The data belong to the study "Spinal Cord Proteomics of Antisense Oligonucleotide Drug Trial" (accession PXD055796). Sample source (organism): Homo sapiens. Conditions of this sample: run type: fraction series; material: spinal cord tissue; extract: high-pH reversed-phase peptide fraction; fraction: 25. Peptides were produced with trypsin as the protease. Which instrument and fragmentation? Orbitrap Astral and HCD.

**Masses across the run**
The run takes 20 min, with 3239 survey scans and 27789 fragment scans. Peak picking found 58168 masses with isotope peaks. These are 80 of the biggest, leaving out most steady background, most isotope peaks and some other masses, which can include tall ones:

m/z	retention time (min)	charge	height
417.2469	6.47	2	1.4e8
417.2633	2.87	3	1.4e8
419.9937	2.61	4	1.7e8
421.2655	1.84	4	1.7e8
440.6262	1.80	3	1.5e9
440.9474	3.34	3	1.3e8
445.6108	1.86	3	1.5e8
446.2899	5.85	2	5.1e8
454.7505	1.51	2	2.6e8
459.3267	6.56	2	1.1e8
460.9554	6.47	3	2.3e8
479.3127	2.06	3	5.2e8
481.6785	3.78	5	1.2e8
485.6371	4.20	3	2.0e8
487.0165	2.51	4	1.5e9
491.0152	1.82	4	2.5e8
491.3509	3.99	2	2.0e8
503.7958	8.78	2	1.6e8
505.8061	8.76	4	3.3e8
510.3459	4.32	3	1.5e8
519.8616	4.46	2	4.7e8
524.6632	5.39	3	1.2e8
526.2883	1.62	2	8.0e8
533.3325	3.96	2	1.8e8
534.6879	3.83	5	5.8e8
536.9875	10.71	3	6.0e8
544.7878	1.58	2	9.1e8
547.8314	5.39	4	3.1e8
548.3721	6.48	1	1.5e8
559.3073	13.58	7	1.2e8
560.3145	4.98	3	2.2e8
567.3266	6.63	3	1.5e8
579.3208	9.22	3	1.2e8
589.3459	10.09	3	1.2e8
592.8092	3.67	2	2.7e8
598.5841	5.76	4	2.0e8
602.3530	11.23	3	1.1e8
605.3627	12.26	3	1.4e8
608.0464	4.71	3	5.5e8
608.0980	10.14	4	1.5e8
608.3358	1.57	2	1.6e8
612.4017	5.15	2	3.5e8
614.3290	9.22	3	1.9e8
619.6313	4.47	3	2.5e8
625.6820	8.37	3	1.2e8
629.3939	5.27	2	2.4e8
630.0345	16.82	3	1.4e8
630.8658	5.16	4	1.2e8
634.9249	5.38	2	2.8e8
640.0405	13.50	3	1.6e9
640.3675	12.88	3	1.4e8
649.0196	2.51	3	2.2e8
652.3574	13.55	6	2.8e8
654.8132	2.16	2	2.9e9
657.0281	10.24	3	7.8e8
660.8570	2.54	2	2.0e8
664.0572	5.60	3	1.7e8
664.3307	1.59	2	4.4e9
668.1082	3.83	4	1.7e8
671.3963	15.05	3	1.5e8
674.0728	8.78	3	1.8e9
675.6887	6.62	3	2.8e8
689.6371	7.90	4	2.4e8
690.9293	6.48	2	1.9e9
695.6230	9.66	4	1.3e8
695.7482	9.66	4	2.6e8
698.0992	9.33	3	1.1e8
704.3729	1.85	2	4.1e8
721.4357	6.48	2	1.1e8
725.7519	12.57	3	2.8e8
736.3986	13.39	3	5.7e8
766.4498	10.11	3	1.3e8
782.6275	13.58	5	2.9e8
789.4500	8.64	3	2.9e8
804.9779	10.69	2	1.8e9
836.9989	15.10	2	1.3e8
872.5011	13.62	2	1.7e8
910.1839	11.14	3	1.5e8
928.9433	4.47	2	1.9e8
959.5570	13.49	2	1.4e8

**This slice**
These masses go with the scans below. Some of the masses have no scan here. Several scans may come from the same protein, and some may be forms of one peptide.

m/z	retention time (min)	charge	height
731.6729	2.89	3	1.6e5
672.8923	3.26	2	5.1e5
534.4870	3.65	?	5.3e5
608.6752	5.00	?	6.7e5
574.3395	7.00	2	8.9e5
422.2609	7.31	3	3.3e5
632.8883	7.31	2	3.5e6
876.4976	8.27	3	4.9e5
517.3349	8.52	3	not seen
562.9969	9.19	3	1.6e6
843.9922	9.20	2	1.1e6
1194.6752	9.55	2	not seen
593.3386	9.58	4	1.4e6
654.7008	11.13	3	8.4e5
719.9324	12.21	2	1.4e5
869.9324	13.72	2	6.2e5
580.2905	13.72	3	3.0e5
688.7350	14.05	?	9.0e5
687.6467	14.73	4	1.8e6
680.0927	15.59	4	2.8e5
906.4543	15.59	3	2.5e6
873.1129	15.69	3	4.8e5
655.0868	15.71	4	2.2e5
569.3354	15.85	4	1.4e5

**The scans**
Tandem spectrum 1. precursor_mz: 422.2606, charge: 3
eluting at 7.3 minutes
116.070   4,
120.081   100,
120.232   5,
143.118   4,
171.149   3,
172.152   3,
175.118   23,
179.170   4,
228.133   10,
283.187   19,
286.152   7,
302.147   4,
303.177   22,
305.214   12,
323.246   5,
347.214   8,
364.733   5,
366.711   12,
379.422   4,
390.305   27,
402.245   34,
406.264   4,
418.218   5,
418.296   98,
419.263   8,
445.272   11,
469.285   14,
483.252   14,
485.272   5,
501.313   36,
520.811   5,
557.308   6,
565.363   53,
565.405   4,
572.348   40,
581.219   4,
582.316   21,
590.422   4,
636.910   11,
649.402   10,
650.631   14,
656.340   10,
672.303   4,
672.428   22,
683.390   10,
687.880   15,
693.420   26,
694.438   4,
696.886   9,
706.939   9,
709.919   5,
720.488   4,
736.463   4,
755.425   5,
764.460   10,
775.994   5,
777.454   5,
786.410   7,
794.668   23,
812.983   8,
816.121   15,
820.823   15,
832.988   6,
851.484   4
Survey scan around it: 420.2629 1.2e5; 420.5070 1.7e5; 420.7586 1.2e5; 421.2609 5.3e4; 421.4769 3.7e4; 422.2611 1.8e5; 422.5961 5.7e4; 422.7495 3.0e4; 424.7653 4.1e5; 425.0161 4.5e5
Match: [+304.2071]-IFQAVVQR
Confidence: near certain
Runners-up: nothing close
Source protein: Long-chain fatty acid transport protein 1 (SLC27A1, Q6PCB7)
Interpreted peaks:
ion	m/z
y1	175.118
y2	303.177
y3	402.245
y4	501.313
y5	572.348
b1	418.296
b2	565.363
b3	693.420
b4	764.460
y2-NH3	286.152
a1	390.305
a4	736.463
int. VQ	228.133
immonium F	120.081
cleaved tag	305.214

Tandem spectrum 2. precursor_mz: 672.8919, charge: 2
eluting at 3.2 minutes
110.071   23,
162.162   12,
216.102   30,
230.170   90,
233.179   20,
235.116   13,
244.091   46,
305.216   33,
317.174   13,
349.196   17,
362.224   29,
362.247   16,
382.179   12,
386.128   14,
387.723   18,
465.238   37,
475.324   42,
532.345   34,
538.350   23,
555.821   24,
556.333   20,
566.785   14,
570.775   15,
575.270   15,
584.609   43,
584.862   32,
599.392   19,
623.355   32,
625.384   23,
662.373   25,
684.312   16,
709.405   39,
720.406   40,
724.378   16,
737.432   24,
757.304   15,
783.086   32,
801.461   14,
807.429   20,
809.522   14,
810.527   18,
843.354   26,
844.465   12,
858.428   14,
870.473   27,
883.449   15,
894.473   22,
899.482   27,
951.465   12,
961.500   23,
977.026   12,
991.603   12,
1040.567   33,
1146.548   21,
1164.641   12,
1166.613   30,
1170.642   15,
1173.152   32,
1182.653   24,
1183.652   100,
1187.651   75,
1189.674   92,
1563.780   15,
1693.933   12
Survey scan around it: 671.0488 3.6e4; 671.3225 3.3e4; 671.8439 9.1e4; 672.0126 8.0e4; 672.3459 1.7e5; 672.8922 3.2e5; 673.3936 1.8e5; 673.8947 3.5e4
Match: [+304.2071]-GLGGMSSK[+304.2071]
Confidence: very likely
Runners-up: nothing close
Source protein: Protein-arginine deiminase type-2 (PADI2, Q9Y2J8)
Interpreted peaks:
ion	m/z
y2	538.350
y3	625.384
y6	870.473
b2	475.324
b3	532.345
b5	720.406
b6	807.429
b7	894.473
cleaved tag	305.216

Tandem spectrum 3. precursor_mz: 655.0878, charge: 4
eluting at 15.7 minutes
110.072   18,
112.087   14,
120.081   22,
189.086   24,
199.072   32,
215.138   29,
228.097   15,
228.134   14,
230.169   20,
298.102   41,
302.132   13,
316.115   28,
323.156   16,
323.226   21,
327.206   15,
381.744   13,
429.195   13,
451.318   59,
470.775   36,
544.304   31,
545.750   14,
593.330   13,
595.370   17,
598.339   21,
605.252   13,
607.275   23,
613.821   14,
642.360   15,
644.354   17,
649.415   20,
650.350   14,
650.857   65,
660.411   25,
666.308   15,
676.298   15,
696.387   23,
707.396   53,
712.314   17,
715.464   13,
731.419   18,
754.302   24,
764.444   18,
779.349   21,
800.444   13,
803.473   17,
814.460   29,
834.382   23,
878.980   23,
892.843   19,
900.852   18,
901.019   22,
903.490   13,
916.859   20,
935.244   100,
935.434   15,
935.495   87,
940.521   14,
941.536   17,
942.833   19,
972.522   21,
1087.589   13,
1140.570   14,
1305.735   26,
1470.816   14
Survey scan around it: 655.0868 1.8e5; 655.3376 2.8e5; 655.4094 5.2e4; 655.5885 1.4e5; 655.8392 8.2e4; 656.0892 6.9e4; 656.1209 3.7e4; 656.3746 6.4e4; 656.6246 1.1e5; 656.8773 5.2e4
Match: [+42.0106]-GSELETAMETLINVFHAHSGK[+304.2071]
Confidence: near certain
Runners-up: nothing close
Source protein: Protein S100-A1 (S100A1, P23297)
Interpreted peaks:
ion	m/z
y1	451.318
y3	595.370
y5	803.473
y6	940.521
y7	1087.589
y7++	544.304
y9++	650.857
y10++	707.396
y12++	814.460
y13++	878.980
b3	316.115
b4	429.195
y14-H2O++	935.495
b3-H2O	298.102
b7-H2O	712.314
int. ETA	302.132
immonium H	110.072
immonium F	120.081

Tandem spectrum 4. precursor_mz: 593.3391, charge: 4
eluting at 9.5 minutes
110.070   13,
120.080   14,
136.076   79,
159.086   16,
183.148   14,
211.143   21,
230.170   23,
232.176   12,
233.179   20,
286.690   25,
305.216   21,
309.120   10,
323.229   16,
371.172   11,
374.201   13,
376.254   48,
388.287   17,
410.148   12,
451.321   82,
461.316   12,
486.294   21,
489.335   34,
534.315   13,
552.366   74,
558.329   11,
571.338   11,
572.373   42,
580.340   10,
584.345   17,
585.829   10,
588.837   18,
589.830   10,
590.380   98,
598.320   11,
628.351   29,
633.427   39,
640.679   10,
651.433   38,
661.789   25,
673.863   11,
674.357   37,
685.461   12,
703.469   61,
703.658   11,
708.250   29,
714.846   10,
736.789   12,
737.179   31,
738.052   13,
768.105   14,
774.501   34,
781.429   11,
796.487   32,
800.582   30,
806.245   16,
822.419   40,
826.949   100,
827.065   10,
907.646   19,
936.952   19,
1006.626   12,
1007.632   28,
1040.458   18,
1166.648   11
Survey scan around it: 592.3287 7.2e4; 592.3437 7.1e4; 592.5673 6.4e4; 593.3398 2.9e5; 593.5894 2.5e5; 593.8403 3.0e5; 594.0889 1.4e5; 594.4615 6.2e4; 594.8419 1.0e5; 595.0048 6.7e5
Match: not identified

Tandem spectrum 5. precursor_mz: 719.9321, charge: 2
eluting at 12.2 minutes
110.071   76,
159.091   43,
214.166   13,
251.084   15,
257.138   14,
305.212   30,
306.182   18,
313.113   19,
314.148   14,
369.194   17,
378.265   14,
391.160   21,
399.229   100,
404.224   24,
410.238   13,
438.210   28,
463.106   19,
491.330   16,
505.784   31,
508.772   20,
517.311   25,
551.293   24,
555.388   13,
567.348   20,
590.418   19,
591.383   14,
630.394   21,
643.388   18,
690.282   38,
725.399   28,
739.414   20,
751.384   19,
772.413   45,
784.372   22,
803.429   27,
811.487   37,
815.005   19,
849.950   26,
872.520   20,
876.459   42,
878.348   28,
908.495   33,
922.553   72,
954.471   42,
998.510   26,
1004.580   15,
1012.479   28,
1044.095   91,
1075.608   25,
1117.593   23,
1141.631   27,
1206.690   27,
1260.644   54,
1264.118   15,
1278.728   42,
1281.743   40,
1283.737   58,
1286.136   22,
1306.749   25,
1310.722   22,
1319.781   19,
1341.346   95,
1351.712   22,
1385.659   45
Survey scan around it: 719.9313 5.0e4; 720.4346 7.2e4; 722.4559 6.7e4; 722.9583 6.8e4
Match: [+304.2071]-YVLELLQTR
Confidence: very likely
Runners-up: nothing close
Source protein: Transmembrane protein 53 (TMEM53, Q6P2H8)
Interpreted peaks:
ion	m/z
y3	404.224
y4	517.311
y5	630.394
y7	872.520
b2	567.348
b5	922.553
cleaved tag	305.212

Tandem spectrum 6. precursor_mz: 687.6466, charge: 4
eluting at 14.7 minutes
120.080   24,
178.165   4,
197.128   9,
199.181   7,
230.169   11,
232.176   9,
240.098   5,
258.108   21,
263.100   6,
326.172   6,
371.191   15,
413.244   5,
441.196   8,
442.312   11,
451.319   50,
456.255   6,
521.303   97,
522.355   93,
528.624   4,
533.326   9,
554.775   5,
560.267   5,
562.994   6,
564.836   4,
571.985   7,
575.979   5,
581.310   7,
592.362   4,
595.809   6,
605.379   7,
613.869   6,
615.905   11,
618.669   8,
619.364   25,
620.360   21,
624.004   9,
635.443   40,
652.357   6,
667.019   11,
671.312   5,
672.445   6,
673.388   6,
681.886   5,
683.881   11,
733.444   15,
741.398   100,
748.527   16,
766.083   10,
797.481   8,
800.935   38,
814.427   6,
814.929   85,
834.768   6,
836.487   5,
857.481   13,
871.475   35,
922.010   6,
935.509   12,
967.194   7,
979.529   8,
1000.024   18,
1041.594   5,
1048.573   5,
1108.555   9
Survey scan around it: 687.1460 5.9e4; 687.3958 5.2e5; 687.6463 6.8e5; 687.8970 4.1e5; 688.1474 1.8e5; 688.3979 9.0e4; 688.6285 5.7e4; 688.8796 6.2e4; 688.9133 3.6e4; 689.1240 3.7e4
Match: [+304.2071]-SC[+57.0215]GK[+304.2071]PVEDFIQELLAK[+304.2071] via the M+1 peak
Confidence: near certain
Runners-up: nothing close
Source protein: Protein phosphatase 1 regulatory subunit 14A (PPP1R14A, Q96A00)
Interpreted peaks:
ion	m/z
y1	451.319
y2	522.355
y3	635.443
y4	748.527
b4	1041.594
b4++	521.303
b6++	619.364
b7++	683.881
b8++	741.398
b9++	814.929
b10++	871.475
b11++	935.509
b12++	1000.024
a3	581.310
int. PV	197.128
int. QE-H2O	240.098
int. QE	258.108
int. PVE	326.172
int. IQE	371.191
int. PVED	441.196
immonium F	120.080

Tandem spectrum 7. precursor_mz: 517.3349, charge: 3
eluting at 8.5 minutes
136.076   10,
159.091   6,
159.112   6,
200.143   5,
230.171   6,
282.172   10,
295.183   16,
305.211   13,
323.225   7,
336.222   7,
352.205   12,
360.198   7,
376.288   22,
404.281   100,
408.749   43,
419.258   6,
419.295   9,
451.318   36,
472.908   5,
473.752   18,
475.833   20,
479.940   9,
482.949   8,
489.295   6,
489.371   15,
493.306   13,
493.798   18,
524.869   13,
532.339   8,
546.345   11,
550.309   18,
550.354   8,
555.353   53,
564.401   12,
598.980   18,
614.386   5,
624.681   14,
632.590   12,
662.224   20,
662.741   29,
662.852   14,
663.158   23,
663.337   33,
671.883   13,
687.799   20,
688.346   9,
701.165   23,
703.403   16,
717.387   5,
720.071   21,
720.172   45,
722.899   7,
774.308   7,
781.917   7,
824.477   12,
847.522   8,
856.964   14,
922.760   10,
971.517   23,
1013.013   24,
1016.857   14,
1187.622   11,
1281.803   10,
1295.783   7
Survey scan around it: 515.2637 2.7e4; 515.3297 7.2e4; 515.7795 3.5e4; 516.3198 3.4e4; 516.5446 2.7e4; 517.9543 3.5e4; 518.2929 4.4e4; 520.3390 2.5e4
Match: [+304.2071]-NAVNLAVLK[+304.2071]
Confidence: very likely
Runners-up: nothing close
Source protein: Glutamate receptor 2 (GRIA2, P42262) (or a close relative)
Interpreted peaks:
ion	m/z
y1	451.318
y2	564.401
b1	419.258
b4	703.403

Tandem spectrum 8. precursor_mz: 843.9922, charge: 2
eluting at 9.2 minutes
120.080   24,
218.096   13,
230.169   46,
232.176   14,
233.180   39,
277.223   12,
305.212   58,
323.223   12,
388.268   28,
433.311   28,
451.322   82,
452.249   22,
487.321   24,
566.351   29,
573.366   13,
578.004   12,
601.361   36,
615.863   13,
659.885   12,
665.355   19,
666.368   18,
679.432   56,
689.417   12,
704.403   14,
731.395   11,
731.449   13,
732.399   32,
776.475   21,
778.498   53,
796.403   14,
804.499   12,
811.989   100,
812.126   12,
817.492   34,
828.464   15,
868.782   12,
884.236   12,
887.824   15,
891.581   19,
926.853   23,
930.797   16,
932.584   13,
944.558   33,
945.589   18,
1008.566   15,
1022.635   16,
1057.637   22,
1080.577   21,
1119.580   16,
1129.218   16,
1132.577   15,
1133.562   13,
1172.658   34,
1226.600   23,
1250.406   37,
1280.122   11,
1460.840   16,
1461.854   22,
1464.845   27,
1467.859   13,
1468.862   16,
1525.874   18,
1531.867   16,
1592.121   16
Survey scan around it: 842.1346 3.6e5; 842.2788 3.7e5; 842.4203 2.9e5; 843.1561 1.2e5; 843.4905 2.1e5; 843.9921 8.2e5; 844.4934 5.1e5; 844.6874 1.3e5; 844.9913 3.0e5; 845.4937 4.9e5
Match: [+304.2071]-M[+15.9949]VNMIVLDK[+304.2071]
Confidence: near certain
Runners-up: nothing close
Source protein: Protein-arginine deiminase type-2 (PADI2, Q9Y2J8)
Interpreted peaks:
ion	m/z
y1	451.322
y2	566.351
y3	679.432
y4	778.498
y5	891.581
y6	1022.635
b1	452.249
b3	665.355
b4	796.403
b6	1008.566
y1-H2O	433.311
b2-CH4SO	487.321
b3-CH4SO	601.361
b6-CH4SO	944.558
b7-CH4SO	1057.637
parent-CH4SO++	811.989
cleaved tag	305.212

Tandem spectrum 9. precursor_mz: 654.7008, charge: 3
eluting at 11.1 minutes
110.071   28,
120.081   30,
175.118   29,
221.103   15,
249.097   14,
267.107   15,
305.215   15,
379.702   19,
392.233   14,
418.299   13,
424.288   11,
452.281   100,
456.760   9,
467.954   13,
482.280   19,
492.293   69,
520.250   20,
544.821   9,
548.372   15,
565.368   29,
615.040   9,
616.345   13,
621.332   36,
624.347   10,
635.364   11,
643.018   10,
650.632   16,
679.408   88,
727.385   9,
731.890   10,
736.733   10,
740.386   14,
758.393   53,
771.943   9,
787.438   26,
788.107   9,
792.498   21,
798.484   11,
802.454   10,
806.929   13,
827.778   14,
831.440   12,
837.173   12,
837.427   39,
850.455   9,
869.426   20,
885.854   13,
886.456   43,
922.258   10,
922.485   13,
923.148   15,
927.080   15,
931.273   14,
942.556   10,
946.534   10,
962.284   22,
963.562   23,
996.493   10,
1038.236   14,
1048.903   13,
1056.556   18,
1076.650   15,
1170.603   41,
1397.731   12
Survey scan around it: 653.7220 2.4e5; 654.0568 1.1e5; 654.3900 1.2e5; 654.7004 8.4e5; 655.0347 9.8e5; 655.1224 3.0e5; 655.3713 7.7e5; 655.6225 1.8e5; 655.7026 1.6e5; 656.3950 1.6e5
Match: [+304.2071]-FINLNGLQHEGIFR
Confidence: near certain
Runners-up: nothing close
Source protein: Rho GTPase-activating protein 4 (ARHGAP4, P98171)
Interpreted peaks:
ion	m/z
y1	175.118
y4	492.293
y5	621.332
y6	758.393
y6++	379.702
y7	886.456
y9	1056.556
y10	1170.603
y12	1397.731
b1	452.281
b2	565.368
b3	679.408
b4	792.498
b6	963.562
b7	1076.650
y6-H2O	740.386
y7-NH3	869.426
b6-NH3	946.534
b10-NH3++	727.385
a1	424.288
immonium H	110.071
immonium F	120.081
cleaved tag	305.215

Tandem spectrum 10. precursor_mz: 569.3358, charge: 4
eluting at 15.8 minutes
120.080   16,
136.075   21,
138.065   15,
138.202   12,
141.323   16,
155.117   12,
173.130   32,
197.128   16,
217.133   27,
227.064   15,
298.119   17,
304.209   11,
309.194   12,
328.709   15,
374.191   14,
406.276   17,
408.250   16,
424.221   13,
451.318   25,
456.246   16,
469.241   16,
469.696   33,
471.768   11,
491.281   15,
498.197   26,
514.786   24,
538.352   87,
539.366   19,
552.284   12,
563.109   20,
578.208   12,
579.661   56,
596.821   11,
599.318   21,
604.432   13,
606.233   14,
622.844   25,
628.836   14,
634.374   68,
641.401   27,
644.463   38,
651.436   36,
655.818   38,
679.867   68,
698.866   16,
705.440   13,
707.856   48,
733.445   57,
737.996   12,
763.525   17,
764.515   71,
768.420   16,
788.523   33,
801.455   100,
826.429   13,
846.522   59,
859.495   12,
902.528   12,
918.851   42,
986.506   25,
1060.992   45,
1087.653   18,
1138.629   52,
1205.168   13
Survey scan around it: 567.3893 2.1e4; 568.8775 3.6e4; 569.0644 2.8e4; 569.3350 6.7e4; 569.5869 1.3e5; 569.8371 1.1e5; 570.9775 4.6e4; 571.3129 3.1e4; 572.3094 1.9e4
Match: [+304.2071]-LSEVIYEPFQLLSK[+304.2071]
Confidence: near certain
Runners-up: nothing close
Source protein: Testis-expressed protein 2 (TEX2, Q8IWB9)
Interpreted peaks:
ion	m/z
y1	451.318
y2	538.352
y3	651.436
y4	764.515
b3	634.374
b4	733.445
b5	846.522
b7	1138.629
immonium F	120.080
immonium Y	136.075

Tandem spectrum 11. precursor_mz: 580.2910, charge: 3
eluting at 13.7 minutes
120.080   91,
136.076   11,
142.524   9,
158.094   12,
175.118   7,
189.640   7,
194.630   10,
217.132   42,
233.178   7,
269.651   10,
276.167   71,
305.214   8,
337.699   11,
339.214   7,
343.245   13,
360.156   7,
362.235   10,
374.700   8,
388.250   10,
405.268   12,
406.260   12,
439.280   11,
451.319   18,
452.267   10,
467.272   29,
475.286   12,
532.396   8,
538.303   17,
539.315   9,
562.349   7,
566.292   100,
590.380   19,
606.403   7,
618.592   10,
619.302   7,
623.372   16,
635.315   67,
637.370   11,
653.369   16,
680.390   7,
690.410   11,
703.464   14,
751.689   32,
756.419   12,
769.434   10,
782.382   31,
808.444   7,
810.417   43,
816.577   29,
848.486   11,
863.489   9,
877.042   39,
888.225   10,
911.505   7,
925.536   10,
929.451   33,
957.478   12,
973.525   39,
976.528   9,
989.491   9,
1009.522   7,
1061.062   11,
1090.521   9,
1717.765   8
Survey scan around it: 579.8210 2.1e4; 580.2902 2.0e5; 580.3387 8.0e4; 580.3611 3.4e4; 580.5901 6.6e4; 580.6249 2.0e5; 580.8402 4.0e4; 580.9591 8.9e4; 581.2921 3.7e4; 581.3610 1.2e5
Match: [+304.2071]-TC[+57.0215]PFFFPFDTR
Confidence: near certain
Runners-up: nothing close
Source protein: E3 ubiquitin-protein ligase TRIP12 (TRIP12, Q14669)
Interpreted peaks:
ion	m/z
y1	175.118
y2	276.167
y5	635.315
y6	782.382
y7	929.451
b1	406.260
b2	566.292
b4	810.417
b5	957.478
y1-NH3	158.094
a2	538.303
int. PFD	360.156
immonium F	120.080
cleaved tag	305.214

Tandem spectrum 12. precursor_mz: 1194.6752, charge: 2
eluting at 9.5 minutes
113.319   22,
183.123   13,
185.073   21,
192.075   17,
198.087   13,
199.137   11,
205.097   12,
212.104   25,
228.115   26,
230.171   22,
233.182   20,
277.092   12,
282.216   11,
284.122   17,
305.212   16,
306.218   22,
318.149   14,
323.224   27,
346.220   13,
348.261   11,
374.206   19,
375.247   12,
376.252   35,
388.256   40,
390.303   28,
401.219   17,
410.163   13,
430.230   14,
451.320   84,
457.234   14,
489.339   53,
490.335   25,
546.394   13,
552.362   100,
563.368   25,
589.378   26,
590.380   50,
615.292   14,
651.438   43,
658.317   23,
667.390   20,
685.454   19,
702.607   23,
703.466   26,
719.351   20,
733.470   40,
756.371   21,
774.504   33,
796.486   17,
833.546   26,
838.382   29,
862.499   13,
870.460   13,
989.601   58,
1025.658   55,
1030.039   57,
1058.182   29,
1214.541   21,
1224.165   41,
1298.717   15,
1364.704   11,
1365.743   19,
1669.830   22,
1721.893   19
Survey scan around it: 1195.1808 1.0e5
Match: [+304.2071]-AITIASQTNC[+57.0215]PLYVTK[+304.2071]
Confidence: near certain
Runners-up: nothing close
Source protein: Dihydropyrimidinase-related protein 3 (DPYSL3, Q14195)
Interpreted peaks:
ion	m/z
y1	451.320
y2	552.362
y3	651.438
y8	1298.717
b1	376.252
b2	489.339
b3	590.380
b4	703.466
b5	774.504
b7	989.601
b10	1364.704
y4-H2O	796.486
b4-H2O	685.454
a1	348.261
int. PLY	374.206
cleaved tag	305.212

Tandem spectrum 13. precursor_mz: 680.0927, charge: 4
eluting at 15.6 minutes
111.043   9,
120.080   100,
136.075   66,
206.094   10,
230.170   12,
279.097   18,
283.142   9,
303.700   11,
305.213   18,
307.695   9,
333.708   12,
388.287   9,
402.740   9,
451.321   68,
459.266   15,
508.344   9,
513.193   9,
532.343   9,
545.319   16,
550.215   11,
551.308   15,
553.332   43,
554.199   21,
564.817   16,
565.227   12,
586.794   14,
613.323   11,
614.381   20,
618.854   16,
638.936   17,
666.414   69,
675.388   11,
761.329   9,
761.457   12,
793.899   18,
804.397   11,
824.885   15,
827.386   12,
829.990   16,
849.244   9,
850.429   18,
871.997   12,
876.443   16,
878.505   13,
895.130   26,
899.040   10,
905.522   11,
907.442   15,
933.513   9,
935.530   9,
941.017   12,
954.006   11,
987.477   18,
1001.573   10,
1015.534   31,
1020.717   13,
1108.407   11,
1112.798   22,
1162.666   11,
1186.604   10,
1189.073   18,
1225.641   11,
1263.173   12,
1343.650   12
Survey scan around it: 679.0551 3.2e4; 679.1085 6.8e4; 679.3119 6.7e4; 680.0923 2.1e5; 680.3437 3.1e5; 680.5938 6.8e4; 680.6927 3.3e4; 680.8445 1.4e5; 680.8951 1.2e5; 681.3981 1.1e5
Match: [+304.2071]-TFIFSDLDYMGMSSGFYK[+304.2071]
Confidence: very likely
Runners-up: nothing close
Source protein: Tryptophan--tRNA ligase, cytoplasmic (WARS1, P23381)
Interpreted peaks:
ion	m/z
y1	451.321
y2	614.381
y2++	307.695
y3	761.457
y5	905.522
b2	553.332
b3	666.414
b6	1015.534
b8-H2O	1225.641
immonium F	120.080
immonium Y	136.075
cleaved tag	305.213

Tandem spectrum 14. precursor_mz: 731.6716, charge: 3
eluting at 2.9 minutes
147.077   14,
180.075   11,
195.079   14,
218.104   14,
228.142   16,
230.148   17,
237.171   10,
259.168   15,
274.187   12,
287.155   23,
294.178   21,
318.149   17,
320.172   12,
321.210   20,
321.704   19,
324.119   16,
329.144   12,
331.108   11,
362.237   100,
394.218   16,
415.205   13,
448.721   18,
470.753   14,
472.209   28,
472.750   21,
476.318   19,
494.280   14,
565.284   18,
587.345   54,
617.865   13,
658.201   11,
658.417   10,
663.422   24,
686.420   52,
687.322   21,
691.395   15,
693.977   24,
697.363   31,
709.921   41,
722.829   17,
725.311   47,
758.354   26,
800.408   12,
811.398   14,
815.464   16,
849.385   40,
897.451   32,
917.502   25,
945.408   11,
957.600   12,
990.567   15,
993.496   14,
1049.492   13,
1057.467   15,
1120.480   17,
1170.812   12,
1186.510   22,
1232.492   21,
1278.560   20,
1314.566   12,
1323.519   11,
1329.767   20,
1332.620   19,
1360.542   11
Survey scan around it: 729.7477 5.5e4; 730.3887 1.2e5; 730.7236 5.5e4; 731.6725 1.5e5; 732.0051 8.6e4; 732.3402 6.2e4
Match: [+304.2071]-GPQVEEEC[+57.0215]C[+57.0215]LEM[+15.9949]HVR
Confidence: near certain
Runners-up: nothing close
Source protein: Protein-arginine deiminase type-2 (PADI2, Q9Y2J8)
Interpreted peaks:
ion	m/z
y2	274.187
y5	687.322
y6	800.408
y8	1120.480
b1	362.237
b3	587.345
b4	686.420
b5	815.464
y3-NH3	394.218
y4-CH4SO	494.280
y7-NH3++	472.209
y9-NH3	1232.492
y10-CH4SO	1314.566
y10-H2O	1360.542
a4	658.417

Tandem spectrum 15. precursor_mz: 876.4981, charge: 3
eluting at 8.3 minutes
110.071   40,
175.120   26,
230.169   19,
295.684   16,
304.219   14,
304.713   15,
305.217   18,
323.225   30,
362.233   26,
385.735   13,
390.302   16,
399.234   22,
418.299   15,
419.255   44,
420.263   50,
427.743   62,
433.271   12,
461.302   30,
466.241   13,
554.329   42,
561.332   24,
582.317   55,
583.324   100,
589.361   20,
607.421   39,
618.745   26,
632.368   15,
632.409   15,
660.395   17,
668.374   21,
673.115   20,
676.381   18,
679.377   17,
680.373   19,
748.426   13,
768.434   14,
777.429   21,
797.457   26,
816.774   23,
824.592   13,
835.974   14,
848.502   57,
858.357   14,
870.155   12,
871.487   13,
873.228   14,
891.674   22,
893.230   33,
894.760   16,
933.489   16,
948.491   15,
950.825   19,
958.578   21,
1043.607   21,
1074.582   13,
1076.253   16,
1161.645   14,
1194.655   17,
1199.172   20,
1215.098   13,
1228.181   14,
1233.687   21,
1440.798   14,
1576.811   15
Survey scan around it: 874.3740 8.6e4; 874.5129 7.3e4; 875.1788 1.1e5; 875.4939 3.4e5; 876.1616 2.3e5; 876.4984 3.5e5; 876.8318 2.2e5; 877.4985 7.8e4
Match: [+304.2071]-GVAGAHGLLC[+57.0215]LLSDHVDK[+304.2071]R via the M+1 peak
Confidence: near certain
Runners-up: nothing close
Source protein: Glyoxylate reductase/hydroxypyruvate reductase (GRHPR, Q9UBQ7)
Interpreted peaks:
ion	m/z
y1	175.120
y2	607.421
y2++	304.219
y5	958.578
b1	362.233
b2	461.302
b4	589.361
b5	660.395
b6	797.457
b6++	399.234
b7++	427.743
b13++	777.429
y17-H2O++	1074.582
b11-H2O++	668.374
b13-H2O++	768.434
parent-H2O+++	870.155
immonium H	110.071

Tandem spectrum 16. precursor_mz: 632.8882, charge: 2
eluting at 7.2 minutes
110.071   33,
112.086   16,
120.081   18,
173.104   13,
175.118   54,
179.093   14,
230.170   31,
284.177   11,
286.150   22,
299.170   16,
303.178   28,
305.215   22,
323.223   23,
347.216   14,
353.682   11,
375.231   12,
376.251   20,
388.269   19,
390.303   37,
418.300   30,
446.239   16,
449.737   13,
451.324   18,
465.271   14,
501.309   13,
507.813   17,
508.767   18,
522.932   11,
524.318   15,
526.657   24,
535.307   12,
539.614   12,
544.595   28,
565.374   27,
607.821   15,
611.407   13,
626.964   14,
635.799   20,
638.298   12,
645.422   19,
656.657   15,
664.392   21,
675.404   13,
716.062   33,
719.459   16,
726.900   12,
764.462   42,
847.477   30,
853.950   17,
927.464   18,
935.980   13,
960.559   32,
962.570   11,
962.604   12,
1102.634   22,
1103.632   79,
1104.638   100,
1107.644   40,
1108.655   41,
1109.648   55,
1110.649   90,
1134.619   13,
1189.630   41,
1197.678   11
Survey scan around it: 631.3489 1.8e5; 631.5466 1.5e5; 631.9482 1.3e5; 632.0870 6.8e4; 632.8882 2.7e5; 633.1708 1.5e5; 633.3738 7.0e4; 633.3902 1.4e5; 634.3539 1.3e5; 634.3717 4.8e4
Same neutral mass as scan 1, in a different charge state and at about the same time. Recurring here: that scan's b1, b2, b4, y1, y2 and y4.
Match: [+304.2071]-IFQAVVQR
Confidence: very likely
Runners-up: nothing close
Source protein: Long-chain fatty acid transport protein 1 (SLC27A1, Q6PCB7)
Interpreted peaks:
ion	m/z
y1	175.118
y2	303.178
y4	501.309
y7	847.477
b1	418.300
b2	565.374
b4	764.462
b6	962.604
y2-NH3	286.150
b3-H2O	675.404
a1	390.303
int. QAV	299.170
int. FQAV	446.239
immonium R-NH3	112.086
immonium F	120.081
cleaved tag	305.215

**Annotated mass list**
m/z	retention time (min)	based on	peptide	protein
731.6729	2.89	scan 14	[+304.2071]-GPQVEEEC[+57.0215]C[+57.0215]LEM[+15.9949]HVR	PADI2
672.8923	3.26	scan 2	[+304.2071]-GLGGMSSK[+304.2071]	PADI2
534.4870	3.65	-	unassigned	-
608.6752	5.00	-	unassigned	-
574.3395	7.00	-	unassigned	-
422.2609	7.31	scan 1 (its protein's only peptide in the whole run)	[+304.2071]-IFQAVVQR	SLC27A1 (rests on one peptide)
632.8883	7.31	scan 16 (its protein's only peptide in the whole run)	[+304.2071]-IFQAVVQR	SLC27A1 (rests on one peptide)
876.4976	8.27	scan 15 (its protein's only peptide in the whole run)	[+304.2071]-GVAGAHGLLC[+57.0215]LLSDHVDK[+304.2071]R via the M+1 peak	GRHPR (rests on one peptide)
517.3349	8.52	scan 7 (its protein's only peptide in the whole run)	[+304.2071]-NAVNLAVLK[+304.2071]	GRIA2 (or a close relative) (rests on one peptide)
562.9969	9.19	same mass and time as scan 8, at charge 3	[+304.2071]-M[+15.9949]VNMIVLDK[+304.2071]	PADI2
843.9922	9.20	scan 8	[+304.2071]-M[+15.9949]VNMIVLDK[+304.2071]	PADI2
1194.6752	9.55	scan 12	[+304.2071]-AITIASQTNC[+57.0215]PLYVTK[+304.2071]	DPYSL3
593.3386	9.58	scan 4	unassigned	-
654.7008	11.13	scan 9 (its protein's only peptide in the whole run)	[+304.2071]-FINLNGLQHEGIFR	ARHGAP4 (rests on one peptide)
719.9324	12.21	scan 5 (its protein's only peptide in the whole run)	[+304.2071]-YVLELLQTR	TMEM53 (rests on one peptide)
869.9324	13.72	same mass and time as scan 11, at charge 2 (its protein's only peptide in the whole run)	[+304.2071]-TC[+57.0215]PFFFPFDTR	TRIP12 (rests on one peptide)
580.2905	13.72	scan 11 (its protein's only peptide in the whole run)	[+304.2071]-TC[+57.0215]PFFFPFDTR	TRIP12 (rests on one peptide)
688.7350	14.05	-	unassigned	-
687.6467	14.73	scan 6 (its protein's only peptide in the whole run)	[+304.2071]-SC[+57.0215]GK[+304.2071]PVEDFIQELLAK[+304.2071] via the M+1 peak	PPP1R14A (rests on one peptide)
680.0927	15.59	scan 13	[+304.2071]-TFIFSDLDYMGMSSGFYK[+304.2071]	WARS1
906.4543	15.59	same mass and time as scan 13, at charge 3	[+304.2071]-TFIFSDLDYMGMSSGFYK[+304.2071]	WARS1
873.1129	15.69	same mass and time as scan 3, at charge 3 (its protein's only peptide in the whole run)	[+42.0106]-GSELETAMETLINVFHAHSGK[+304.2071]	S100A1 (rests on one peptide)
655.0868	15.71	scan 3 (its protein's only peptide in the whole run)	[+42.0106]-GSELETAMETLINVFHAHSGK[+304.2071]	S100A1 (rests on one peptide)
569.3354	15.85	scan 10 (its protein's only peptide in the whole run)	[+304.2071]-LSEVIYEPFQLLSK[+304.2071]	TEX2 (rests on one peptide)

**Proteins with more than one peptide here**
- Scans 2, 8 and 14: 3 peptides of Protein-arginine deiminase type-2 (PADI2, Q9Y2J8). These scans cover residues 517-524, 588-596 and 605-619 of its 665 residues.